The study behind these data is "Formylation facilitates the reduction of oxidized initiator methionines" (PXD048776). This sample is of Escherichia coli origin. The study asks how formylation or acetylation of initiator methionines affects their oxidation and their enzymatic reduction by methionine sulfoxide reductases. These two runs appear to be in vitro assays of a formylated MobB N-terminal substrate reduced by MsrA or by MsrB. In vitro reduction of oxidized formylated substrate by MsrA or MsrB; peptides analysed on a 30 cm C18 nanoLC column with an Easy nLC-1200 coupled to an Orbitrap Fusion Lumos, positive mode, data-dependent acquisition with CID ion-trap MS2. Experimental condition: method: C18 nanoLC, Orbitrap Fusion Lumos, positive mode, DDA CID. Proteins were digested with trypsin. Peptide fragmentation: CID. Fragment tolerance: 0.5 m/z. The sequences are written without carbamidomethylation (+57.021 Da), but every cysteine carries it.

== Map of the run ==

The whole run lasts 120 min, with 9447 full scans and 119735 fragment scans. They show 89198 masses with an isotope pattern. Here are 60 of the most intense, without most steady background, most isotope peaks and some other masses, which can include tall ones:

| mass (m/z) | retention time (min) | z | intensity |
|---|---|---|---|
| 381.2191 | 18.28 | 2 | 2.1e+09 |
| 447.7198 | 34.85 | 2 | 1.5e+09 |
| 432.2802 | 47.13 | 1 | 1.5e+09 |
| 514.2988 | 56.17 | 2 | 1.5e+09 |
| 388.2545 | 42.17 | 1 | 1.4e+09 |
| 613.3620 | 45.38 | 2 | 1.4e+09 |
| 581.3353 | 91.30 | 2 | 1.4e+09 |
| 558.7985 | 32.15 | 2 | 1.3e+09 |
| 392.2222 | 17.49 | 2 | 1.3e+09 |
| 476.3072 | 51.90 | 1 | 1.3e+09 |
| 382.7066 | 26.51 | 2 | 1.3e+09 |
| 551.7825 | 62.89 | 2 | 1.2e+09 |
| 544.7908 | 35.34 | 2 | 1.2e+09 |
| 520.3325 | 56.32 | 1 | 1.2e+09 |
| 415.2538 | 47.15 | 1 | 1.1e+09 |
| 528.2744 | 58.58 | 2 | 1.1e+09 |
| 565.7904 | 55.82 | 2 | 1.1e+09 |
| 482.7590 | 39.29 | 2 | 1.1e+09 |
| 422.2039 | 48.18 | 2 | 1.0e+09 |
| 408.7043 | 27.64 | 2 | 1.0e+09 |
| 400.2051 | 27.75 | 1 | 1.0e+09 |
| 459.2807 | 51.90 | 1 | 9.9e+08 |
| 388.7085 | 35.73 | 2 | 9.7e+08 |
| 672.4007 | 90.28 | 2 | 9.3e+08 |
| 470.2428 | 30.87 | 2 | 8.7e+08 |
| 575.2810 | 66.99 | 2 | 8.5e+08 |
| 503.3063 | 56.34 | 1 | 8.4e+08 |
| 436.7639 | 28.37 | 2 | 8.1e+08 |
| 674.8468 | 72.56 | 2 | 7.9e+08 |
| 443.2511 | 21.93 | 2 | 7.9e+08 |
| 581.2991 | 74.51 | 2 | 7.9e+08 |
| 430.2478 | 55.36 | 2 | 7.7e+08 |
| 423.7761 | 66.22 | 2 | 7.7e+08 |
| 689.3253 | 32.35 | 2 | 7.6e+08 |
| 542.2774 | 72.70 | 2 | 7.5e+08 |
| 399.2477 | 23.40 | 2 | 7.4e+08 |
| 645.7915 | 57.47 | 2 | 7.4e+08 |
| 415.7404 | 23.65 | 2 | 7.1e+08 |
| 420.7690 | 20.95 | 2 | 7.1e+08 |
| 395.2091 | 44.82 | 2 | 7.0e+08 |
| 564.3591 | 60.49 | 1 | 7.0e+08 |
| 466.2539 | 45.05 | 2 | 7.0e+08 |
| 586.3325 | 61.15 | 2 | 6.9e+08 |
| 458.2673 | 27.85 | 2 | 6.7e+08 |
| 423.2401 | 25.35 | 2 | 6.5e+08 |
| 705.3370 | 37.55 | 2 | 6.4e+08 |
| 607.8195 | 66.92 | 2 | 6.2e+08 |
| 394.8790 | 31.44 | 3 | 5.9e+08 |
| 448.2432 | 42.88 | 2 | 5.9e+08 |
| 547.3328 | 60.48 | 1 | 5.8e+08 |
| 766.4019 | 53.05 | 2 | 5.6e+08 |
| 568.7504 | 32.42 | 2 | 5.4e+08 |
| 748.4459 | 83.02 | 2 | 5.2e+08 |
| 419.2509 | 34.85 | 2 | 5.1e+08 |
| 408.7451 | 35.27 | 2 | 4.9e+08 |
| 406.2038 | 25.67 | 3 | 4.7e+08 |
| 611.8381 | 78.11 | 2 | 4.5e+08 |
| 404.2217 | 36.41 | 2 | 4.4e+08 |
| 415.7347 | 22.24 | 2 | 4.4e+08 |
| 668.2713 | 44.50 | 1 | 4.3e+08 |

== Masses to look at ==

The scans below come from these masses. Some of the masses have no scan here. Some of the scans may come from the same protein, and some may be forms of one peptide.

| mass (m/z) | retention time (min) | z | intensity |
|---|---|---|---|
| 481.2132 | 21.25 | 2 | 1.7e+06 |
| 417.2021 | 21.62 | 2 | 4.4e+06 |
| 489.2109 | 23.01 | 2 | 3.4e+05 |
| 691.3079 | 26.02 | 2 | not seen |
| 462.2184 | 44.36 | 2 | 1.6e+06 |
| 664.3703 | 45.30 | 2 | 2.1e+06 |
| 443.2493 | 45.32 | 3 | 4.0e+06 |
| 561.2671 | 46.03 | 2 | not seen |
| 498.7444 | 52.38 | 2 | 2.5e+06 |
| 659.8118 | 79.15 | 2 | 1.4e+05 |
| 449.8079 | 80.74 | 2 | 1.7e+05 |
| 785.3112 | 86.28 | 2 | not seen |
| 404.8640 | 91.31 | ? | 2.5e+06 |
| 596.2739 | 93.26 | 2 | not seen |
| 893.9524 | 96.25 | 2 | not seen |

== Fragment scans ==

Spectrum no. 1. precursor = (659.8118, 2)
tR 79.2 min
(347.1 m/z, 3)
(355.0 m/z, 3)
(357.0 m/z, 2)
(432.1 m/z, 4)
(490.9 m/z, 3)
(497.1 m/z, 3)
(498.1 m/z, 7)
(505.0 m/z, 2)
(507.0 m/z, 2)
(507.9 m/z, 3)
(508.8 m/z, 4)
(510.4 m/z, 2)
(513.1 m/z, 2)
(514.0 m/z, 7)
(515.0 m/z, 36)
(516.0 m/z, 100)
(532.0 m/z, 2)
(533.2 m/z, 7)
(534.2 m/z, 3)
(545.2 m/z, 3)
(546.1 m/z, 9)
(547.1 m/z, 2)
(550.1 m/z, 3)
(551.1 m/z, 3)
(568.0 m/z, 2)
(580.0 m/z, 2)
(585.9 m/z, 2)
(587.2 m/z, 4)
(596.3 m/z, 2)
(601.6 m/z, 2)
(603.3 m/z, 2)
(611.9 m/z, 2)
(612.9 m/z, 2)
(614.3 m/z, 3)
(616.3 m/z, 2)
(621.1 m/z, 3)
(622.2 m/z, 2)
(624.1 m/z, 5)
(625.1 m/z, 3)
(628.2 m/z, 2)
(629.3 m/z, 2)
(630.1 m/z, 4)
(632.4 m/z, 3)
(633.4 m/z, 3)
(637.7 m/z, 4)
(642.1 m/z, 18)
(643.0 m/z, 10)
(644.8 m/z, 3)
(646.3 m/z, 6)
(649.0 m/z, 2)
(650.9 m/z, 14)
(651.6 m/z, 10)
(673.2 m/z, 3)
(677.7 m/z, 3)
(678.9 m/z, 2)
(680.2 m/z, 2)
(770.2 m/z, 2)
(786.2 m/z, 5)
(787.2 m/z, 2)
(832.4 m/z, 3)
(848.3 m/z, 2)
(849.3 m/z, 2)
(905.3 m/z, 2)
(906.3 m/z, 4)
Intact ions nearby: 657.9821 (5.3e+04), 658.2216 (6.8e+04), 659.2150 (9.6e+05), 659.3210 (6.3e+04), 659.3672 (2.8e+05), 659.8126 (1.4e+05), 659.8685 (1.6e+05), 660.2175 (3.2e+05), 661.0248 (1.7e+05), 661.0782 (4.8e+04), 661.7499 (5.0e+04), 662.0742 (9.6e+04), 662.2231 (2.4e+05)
Call: DNEQWLWATR
P(correct): 30%
From: DNA utilization protein HofM (hofM, P45753), if the peptide is right
Peak labels: 347.1 -> y3 | 533.2 -> y4 | 534.2 -> y4+i | 628.2 -> y5-H2O | 629.3 -> y5-NH3 | 646.3 -> y5 | 650.9 -> p-H2O^2 | 651.6 -> p-NH3^2 | 673.2 -> b5 | 786.2 -> b6 | 787.2 -> b6+i | 832.4 -> y6

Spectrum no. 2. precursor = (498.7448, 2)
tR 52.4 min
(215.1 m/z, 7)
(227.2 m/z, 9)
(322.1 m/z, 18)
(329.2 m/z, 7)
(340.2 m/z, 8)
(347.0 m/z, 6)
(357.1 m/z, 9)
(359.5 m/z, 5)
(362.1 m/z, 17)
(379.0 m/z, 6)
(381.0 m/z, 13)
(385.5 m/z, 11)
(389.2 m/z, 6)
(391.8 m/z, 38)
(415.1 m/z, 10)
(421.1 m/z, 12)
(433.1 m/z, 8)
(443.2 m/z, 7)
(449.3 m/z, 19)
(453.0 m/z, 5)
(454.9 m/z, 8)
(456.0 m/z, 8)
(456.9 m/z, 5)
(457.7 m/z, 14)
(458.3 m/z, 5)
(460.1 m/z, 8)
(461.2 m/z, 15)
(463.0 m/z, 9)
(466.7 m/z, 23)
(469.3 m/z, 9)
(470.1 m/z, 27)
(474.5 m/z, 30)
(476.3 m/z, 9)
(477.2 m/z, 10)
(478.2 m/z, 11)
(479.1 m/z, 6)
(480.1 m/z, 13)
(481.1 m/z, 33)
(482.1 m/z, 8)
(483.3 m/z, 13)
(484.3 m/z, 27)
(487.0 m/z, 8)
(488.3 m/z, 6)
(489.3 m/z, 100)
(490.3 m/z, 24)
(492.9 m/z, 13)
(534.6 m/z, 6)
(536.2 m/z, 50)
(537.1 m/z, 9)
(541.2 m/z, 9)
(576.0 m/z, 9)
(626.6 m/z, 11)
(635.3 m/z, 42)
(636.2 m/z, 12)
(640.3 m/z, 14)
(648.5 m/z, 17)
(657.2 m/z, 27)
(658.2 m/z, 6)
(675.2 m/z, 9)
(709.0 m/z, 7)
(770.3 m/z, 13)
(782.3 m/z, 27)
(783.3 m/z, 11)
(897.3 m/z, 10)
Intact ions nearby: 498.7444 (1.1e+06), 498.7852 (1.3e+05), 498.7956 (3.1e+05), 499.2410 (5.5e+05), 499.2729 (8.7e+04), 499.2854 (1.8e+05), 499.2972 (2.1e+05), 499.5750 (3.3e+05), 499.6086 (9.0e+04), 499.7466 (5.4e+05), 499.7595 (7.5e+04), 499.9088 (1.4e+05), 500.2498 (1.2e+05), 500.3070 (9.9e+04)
Call: VDM(ox)VDVFR
P(correct): 99%
From: Uncharacterized protein YccU (yccU, P75874)
Peak labels: 215.1 -> b2 | 322.1 -> y2 | 362.1 -> b3 | 391.8 -> y6^2 | 421.1 -> y3 | 433.1 -> a4 | 443.2 -> b4-H2O | 449.3 -> y7^2 | 461.2 -> b4 | 489.3 -> p-H2O^2 | 536.2 -> y4 | 537.1 -> y4+i | 635.3 -> y5 | 636.2 -> y5+i | 657.2 -> b6-H2O | 658.2 -> b6-H2O+i | 675.2 -> b6 | 782.3 -> y6 | 783.3 -> y6+i | 897.3 -> y7

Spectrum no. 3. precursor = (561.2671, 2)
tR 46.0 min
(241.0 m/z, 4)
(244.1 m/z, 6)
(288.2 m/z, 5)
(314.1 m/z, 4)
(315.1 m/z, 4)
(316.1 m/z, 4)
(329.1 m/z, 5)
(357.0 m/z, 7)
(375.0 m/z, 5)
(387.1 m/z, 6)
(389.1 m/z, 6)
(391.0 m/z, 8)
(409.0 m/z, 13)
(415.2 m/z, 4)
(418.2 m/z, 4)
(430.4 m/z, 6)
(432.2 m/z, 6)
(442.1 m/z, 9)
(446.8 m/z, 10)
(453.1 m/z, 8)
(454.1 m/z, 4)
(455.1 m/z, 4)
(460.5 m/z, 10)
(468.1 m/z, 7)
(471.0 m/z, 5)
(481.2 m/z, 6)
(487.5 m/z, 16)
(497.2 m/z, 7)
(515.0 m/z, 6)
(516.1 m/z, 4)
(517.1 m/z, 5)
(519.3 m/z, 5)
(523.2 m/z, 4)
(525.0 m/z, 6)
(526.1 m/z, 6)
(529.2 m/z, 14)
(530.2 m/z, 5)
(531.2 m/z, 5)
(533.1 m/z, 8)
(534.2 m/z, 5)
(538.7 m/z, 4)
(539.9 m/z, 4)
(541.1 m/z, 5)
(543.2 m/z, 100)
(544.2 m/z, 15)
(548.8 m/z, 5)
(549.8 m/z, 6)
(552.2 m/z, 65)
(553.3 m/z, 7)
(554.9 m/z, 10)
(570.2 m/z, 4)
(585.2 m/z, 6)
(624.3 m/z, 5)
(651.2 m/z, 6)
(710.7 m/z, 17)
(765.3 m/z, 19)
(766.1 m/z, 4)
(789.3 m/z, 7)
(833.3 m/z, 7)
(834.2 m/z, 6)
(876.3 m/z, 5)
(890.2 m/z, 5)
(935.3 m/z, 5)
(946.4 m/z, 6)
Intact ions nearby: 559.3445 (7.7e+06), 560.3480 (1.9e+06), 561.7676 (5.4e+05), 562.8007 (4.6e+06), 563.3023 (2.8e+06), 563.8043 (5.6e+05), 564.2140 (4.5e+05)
Call: DAGLNVVM(diox)DR
P(correct): 85%
From: Uncharacterized protein YccU (yccU, P75874)
Peak labels: 244.1 -> b3 | 329.1 -> a4 | 357.0 -> b4 | 471.0 -> b5 | 570.2 -> b6 | 765.3 -> y6 | 766.1 -> y6+i | 935.3 -> y8

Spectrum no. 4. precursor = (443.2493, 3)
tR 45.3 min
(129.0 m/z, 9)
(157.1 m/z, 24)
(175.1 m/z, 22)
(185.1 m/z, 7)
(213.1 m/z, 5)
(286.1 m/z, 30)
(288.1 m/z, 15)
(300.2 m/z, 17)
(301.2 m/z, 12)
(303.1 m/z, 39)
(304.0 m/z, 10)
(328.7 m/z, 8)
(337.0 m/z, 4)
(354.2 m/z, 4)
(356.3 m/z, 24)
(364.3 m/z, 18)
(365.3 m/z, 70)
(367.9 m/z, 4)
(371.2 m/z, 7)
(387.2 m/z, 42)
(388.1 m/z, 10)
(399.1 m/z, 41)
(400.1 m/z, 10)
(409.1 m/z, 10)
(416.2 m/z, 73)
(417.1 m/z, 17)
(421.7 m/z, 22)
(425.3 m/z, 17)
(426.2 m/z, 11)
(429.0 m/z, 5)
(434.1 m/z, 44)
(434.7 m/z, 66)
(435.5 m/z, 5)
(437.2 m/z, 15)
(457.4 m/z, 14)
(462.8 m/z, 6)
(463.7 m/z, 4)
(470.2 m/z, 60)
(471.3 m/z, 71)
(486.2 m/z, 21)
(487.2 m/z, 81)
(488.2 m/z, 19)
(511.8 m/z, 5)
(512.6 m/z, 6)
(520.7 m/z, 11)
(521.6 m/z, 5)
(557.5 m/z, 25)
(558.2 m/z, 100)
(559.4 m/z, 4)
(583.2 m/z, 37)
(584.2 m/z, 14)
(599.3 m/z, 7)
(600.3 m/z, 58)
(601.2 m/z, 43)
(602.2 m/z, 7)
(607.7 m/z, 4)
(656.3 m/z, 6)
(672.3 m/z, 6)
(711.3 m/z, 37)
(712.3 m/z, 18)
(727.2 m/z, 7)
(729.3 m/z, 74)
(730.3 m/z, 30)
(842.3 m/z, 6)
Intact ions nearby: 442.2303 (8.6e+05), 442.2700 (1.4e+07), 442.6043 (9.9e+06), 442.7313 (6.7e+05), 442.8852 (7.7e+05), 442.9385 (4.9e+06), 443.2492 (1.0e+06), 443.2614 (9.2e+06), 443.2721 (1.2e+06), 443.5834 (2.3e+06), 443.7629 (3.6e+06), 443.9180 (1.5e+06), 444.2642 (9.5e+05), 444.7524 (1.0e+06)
Call: KENNLGADVVLR
P(correct): 99%
From: Valine--tRNA ligase (valS, P07118)
Peak labels: 157.1 -> y1-H2O | 175.1 -> y1 | 288.1 -> y2 | 300.2 -> b5^2 | 328.7 -> b6^2 | 356.3 -> y7-H2O^2 | 364.3 -> b7^2 | 365.3 -> y7^2 | 387.2 -> y3 | 388.1 -> y3+i | 421.7 -> y8^2 or b8^2 | 437.2 -> p-H2O^3 | 471.3 -> b9^2 | 486.2 -> b4 or y4 | 511.8 -> b10-H2O^2 | 520.7 -> b10^2 | 599.3 -> b5 | 600.3 -> y11^2 | 601.2 -> y5 | 602.2 -> y5+i | 656.3 -> b6 | 672.3 -> y6 | 727.2 -> b7 | 729.3 -> y7 | 730.3 -> y7+i | 842.3 -> b8

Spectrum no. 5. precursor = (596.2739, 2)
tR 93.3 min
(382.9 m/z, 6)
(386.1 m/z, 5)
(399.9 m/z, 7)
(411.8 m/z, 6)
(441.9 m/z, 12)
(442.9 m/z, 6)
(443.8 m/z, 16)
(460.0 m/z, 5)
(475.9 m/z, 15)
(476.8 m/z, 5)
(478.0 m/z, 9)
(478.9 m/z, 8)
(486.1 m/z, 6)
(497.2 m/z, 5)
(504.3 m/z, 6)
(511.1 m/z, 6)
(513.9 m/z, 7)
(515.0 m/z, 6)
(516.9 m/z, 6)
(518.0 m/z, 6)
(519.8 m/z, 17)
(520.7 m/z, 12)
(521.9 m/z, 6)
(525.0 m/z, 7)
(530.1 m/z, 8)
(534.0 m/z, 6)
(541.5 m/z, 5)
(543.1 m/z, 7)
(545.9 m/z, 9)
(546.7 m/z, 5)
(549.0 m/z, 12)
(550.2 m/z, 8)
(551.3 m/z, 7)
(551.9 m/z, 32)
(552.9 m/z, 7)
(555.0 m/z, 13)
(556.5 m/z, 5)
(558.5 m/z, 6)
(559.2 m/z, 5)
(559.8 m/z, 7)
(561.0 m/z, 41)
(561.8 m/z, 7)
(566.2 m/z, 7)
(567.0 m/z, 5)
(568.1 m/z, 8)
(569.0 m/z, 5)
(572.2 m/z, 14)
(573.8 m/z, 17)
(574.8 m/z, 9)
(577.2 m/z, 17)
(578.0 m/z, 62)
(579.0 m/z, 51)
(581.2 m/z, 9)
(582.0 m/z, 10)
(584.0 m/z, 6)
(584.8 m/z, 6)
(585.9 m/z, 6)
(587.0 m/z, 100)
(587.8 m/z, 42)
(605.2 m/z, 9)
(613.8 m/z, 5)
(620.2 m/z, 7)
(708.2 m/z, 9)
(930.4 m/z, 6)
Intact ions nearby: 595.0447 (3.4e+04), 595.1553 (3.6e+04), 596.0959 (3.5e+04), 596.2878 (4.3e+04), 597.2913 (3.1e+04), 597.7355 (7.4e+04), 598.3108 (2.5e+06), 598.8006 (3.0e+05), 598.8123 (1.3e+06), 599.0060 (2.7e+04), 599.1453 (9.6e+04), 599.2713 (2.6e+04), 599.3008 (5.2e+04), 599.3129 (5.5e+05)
Call: ELDMDPDSLR via the M+1 peak
P(correct): 30%
From: DNA utilization protein HofM (hofM, P45753), if the peptide is right
Peak labels: 587.0 -> p-H2O^2 | 930.4 -> y8-H2O

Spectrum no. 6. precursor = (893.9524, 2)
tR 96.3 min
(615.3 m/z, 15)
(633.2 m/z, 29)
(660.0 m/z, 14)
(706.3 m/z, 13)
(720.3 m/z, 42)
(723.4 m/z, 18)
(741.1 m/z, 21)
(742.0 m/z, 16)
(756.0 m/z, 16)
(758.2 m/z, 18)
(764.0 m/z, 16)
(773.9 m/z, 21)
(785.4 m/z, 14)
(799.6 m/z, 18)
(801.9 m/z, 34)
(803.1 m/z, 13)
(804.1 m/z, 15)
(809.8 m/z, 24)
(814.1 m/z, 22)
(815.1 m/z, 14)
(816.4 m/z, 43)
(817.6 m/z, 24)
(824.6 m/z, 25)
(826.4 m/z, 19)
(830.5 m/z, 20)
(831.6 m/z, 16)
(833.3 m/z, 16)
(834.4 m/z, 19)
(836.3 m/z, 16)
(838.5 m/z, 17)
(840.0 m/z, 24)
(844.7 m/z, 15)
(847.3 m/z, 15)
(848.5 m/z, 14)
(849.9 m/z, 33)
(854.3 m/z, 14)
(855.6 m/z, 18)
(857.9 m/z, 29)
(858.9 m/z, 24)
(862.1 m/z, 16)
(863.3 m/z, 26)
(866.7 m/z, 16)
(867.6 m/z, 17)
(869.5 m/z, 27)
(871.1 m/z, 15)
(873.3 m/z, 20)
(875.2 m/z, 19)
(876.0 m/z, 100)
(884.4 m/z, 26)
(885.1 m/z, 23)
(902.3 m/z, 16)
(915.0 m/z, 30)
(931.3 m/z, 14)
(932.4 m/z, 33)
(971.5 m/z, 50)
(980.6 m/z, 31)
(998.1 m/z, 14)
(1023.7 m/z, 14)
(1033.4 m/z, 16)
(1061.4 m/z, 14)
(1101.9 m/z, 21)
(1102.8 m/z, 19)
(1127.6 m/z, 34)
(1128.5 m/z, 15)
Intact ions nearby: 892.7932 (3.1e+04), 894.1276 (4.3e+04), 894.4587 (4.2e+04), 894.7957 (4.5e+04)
Call: no peptide assigned

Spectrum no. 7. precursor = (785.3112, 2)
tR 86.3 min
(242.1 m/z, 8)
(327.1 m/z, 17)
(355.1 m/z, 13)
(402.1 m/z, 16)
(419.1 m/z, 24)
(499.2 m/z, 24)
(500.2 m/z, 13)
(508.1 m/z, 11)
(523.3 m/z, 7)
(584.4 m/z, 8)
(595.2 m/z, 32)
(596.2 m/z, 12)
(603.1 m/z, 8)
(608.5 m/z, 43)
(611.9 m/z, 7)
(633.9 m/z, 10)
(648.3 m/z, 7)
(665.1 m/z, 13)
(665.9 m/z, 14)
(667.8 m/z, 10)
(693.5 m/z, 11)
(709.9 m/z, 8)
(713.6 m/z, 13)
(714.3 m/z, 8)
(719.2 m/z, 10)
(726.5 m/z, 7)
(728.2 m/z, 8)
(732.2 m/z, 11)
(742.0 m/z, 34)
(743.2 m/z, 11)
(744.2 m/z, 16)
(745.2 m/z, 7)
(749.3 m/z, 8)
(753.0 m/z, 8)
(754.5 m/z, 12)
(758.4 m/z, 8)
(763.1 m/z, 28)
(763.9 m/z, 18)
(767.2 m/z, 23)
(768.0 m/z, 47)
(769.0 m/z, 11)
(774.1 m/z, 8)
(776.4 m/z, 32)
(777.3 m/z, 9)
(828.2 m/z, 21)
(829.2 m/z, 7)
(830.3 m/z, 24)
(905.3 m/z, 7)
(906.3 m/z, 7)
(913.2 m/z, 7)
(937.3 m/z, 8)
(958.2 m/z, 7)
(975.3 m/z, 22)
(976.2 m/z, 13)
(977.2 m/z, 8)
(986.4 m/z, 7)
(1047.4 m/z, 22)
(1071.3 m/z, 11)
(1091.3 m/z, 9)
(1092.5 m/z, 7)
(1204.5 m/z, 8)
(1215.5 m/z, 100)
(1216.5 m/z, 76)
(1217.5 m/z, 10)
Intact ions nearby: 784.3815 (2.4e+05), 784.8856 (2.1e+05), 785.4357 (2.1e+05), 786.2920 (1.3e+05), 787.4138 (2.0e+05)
Call: (pyro)-QYENM(ox)YFSWM(ox)R
P(correct): 90%
From: Valine--tRNA ligase (valS, P07118)
Peak labels: 508.1 -> y3 | 595.2 -> y4 | 596.2 -> y4+i | 665.1 -> b5 | 742.0 -> y5 | 743.2 -> y5+i | 776.4 -> p-H2O^2 | 828.2 -> b6 | 829.2 -> b6+i | 905.3 -> y6 | 958.2 -> b7-NH3 | 975.3 -> b7 | 976.2 -> b7+i

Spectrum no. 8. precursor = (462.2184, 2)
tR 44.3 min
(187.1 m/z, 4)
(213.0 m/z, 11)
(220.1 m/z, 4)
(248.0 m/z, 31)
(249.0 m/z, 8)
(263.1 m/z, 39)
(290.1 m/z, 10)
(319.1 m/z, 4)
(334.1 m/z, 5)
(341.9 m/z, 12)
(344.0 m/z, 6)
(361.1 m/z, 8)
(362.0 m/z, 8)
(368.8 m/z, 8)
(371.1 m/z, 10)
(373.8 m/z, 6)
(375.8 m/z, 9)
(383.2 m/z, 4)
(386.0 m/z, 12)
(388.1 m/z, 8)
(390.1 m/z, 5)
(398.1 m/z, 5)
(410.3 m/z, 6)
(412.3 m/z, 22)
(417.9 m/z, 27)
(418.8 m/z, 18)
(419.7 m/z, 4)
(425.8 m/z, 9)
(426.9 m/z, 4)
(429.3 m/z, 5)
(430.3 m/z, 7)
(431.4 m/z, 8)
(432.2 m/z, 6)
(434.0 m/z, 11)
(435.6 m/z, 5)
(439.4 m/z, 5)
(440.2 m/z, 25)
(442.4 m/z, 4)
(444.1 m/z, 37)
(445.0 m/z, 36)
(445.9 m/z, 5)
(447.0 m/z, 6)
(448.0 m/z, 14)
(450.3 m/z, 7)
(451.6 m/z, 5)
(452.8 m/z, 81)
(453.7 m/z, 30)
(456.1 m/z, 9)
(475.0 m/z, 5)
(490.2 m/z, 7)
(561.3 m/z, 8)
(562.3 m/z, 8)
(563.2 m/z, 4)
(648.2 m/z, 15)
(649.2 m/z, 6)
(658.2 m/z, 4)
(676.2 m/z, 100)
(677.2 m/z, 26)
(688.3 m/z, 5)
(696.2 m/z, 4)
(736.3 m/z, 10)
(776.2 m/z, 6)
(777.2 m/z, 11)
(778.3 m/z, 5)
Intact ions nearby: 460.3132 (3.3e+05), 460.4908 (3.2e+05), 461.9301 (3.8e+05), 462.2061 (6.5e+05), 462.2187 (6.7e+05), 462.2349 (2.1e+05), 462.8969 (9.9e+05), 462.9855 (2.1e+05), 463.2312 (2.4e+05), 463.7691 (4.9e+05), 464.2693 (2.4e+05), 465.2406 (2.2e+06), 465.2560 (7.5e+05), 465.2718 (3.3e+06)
Call: SCWEITK
P(correct): 98%
From: Inner membrane protein YccF (yccF, P0AB12)
Peak labels: 220.1 -> a2 | 248.0 -> y2 | 361.1 -> y3 | 434.0 -> b3 | 452.8 -> p-H2O^2 | 490.2 -> y4 | 648.2 -> a5 | 658.2 -> b5-H2O | 676.2 -> y5 or b5 | 777.2 -> b6 | 778.3 -> b6+i

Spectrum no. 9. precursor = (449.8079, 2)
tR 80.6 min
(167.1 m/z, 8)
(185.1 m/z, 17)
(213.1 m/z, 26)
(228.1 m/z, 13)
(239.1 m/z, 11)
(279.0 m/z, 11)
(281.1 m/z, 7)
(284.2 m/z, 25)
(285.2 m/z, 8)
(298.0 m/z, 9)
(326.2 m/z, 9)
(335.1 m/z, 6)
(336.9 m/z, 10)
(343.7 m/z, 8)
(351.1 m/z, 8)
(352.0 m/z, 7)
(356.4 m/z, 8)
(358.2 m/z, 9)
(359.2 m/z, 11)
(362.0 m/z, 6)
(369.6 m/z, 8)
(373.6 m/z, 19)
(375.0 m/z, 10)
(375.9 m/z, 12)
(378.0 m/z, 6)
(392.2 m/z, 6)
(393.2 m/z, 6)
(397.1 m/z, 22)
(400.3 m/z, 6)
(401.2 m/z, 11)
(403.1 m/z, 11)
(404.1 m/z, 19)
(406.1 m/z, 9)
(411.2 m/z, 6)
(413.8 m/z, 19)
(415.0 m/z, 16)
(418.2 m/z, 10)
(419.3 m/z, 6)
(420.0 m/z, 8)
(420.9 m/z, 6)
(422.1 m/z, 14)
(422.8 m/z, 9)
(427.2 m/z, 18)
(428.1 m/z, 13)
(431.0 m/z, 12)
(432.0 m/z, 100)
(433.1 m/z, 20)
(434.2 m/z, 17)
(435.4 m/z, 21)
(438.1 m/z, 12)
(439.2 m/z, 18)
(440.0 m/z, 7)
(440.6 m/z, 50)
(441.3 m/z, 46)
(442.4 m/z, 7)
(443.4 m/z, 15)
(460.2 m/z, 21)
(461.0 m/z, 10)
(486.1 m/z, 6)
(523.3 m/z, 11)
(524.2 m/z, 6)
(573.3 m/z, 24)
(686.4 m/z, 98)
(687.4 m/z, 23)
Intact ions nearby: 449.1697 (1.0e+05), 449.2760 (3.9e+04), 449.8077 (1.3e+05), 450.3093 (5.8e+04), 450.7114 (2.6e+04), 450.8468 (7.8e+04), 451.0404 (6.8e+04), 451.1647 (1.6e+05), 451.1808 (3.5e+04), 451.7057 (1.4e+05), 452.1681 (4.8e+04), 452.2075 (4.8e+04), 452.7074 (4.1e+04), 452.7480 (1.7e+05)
Call: LVLLTALR
P(correct): 99%
From: Phage shock protein D (pspD, P0AFV9)
Peak labels: 185.1 -> a2 | 213.1 -> b2 | 326.2 -> b3 | 343.7 -> y6^2 | 359.2 -> y3 | 393.2 -> y7^2 | 411.2 -> a4 | 439.2 -> b4 | 440.0 -> b4+i | 440.6 -> p-H2O^2 | 460.2 -> y4 | 573.3 -> y5 | 686.4 -> y6 | 687.4 -> y6+i

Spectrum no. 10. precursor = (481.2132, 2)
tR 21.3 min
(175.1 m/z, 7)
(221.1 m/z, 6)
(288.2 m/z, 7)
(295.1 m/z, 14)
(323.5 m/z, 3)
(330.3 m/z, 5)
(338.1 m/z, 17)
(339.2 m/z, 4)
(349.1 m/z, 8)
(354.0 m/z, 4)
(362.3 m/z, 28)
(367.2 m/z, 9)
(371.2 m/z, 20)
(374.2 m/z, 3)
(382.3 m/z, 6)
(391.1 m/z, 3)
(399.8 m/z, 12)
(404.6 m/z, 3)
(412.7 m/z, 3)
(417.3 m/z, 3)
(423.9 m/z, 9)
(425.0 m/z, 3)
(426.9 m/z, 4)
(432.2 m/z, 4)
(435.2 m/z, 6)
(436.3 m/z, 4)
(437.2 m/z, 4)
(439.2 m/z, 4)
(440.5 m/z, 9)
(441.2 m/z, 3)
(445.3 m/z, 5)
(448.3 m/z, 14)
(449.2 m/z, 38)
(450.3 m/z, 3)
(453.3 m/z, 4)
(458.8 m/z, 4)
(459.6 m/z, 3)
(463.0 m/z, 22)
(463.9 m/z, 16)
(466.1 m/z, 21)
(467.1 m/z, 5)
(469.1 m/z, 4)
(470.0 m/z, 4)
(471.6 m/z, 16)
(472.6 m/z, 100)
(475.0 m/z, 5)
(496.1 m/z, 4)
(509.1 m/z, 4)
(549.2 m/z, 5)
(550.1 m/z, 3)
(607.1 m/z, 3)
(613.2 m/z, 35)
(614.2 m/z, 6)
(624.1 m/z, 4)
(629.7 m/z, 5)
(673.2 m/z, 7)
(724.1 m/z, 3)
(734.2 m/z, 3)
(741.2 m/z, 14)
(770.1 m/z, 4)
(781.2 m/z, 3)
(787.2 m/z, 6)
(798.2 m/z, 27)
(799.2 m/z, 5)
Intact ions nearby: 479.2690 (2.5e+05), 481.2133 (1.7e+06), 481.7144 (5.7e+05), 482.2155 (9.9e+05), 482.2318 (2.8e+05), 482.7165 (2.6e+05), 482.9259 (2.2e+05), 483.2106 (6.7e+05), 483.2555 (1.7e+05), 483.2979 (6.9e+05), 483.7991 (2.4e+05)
Call: YGQM(ox)QYR
P(correct): 99%
From: L-glyceraldehyde 3-phosphate reductase (gpr, Q46851)
Peak labels: 175.1 -> y1 | 221.1 -> b2 | 338.1 -> y2 | 349.1 -> b3 | 371.2 -> y5^2 | 399.8 -> y6^2 | 449.2 -> y3-NH3 | 450.3 -> y3-NH3+i | 466.1 -> y3 | 467.1 -> y3+i | 472.6 -> p-H2O^2 | 496.1 -> b4 | 607.1 -> b5-NH3 | 613.2 -> y4 | 614.2 -> y4+i | 624.1 -> b5 | 741.2 -> y5 | 787.2 -> b6 | 798.2 -> y6 | 799.2 -> y6+i

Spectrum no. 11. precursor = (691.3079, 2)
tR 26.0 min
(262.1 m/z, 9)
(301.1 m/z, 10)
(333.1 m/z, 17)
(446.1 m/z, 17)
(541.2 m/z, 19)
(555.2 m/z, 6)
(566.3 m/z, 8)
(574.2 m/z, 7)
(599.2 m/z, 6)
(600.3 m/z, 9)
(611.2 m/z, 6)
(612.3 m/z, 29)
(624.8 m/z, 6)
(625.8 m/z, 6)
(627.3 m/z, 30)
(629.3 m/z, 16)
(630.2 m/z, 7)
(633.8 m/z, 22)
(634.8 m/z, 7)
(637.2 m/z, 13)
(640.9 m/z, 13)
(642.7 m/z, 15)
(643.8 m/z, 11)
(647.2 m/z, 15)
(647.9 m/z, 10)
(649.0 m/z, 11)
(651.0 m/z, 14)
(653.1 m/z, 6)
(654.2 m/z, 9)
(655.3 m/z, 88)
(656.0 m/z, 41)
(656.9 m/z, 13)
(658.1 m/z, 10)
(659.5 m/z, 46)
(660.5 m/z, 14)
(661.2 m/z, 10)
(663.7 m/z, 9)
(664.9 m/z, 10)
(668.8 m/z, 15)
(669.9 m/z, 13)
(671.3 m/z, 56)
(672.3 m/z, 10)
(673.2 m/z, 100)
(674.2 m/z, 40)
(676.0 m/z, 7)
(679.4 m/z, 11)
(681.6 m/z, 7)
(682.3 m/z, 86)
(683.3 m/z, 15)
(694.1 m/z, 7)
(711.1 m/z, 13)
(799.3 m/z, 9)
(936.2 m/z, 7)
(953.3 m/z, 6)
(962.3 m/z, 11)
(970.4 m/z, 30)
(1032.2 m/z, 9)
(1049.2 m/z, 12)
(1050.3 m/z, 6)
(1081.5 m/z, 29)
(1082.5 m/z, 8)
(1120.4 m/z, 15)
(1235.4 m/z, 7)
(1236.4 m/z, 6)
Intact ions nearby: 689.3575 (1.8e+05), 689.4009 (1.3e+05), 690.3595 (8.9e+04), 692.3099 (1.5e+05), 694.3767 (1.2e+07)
Call: TGNM(ox)M(diox)QPQLADK
P(correct): 90%
From: Valine--tRNA ligase (valS, P07118)
Peak labels: 262.1 -> y2 | 333.1 -> y3 | 446.1 -> y4 | 566.3 -> b5-NH3 | 574.2 -> y5 | 612.3 -> y10^2 | 640.9 -> y11^2 | 653.1 -> y6-H2O | 671.3 -> y6 | 672.3 -> y6+i | 682.3 -> p-H2O^2 | 694.1 -> b6-NH3 | 711.1 -> b6 | 799.3 -> y7 | 936.2 -> b8 | 962.3 -> y8 | 1032.2 -> b9-NH3 | 1049.2 -> b9 | 1050.3 -> b9+i | 1120.4 -> b10 | 1235.4 -> b11 | 1236.4 -> b11+i

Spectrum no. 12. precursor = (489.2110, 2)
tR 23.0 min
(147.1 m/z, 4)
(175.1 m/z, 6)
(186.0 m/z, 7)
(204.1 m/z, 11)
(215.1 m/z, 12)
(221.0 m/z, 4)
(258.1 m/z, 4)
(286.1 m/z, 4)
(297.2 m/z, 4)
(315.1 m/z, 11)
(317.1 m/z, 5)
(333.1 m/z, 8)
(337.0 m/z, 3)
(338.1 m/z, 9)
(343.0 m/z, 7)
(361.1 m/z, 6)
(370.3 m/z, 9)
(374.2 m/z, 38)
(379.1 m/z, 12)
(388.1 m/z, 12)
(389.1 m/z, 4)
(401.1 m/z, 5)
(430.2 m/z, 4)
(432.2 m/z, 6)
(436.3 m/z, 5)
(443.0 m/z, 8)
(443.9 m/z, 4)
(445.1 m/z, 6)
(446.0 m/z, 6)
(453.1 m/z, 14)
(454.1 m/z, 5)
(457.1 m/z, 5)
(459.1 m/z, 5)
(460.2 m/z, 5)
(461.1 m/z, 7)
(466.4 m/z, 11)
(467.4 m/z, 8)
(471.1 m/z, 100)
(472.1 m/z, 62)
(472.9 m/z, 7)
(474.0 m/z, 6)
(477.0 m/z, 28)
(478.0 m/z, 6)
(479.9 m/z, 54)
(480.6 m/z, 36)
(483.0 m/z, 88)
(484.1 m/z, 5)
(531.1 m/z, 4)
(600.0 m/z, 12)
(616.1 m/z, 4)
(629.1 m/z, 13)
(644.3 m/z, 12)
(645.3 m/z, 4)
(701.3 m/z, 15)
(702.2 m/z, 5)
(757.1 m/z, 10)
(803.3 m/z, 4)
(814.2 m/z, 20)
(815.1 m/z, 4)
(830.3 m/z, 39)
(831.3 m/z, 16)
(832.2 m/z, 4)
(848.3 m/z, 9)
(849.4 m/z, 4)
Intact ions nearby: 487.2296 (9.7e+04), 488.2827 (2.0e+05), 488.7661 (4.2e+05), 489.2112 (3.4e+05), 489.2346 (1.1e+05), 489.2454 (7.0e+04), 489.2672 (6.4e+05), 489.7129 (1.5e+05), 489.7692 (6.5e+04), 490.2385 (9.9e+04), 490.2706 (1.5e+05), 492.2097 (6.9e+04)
Compared with scan 10, this peptide measures about 16.00 Da heavier. Shared peaks include scan 10's b2, y1 and y2. Moved by the same mass, divided by the ion's charge: scan 10's b6 to 803.3, y4 to 629.1, y5 to 757.1, y5^2 to 379.1, y6 to 814.2.
Call: YGQM(diox)QYR
P(correct): 90%
From: L-glyceraldehyde 3-phosphate reductase (gpr, Q46851)
Peak labels: 175.1 -> y1 | 221.0 -> b2 | 315.1 -> y4^2 | 338.1 -> y2 | 379.1 -> y5^2 | 479.9 -> p-H2O^2 | 629.1 -> y4 | 757.1 -> y5 | 803.3 -> b6 | 814.2 -> y6 | 815.1 -> y6+i

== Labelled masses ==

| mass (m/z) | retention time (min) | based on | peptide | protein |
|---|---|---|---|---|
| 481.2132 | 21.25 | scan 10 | YGQM(ox)QYR | gpr |
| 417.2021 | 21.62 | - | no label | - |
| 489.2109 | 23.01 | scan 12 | YGQM(diox)QYR | gpr |
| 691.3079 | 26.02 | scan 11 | TGNM(ox)M(diox)QPQLADK | valS |
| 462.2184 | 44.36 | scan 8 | SCWEITK | yccF |
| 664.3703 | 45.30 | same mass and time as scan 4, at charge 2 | KENNLGADVVLR | valS |
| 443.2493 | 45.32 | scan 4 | KENNLGADVVLR | valS |
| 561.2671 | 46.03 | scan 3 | DAGLNVVM(diox)DR | yccU |
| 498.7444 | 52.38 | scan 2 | VDM(ox)VDVFR | yccU |
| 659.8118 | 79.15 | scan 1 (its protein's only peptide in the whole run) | DNEQWLWATR (only a guess) | hofM, if the peptide is right (rests on one peptide) |
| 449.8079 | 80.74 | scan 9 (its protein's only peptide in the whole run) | LVLLTALR | pspD (rests on one peptide) |
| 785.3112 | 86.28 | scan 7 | (pyro)-QYENM(ox)YFSWM(ox)R | valS |
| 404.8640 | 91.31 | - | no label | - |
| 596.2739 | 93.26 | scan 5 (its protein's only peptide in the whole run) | ELDMDPDSLR via the M+1 peak (only a guess) | hofM, if the peptide is right (rests on one peptide) |
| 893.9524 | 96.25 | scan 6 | no label | - |

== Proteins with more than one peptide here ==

- Scans 2 and 3: 2 peptides of Uncharacterized protein YccU (yccU, P75874). These scans cover residues 71-78 and 115-124 of its 137 residues.
- Scans 4, 7 and 11: 3 peptides of Valine--tRNA ligase (valS, P07118). These scans cover residues 408-418, 456-467 and 582-593 of its 951 residues.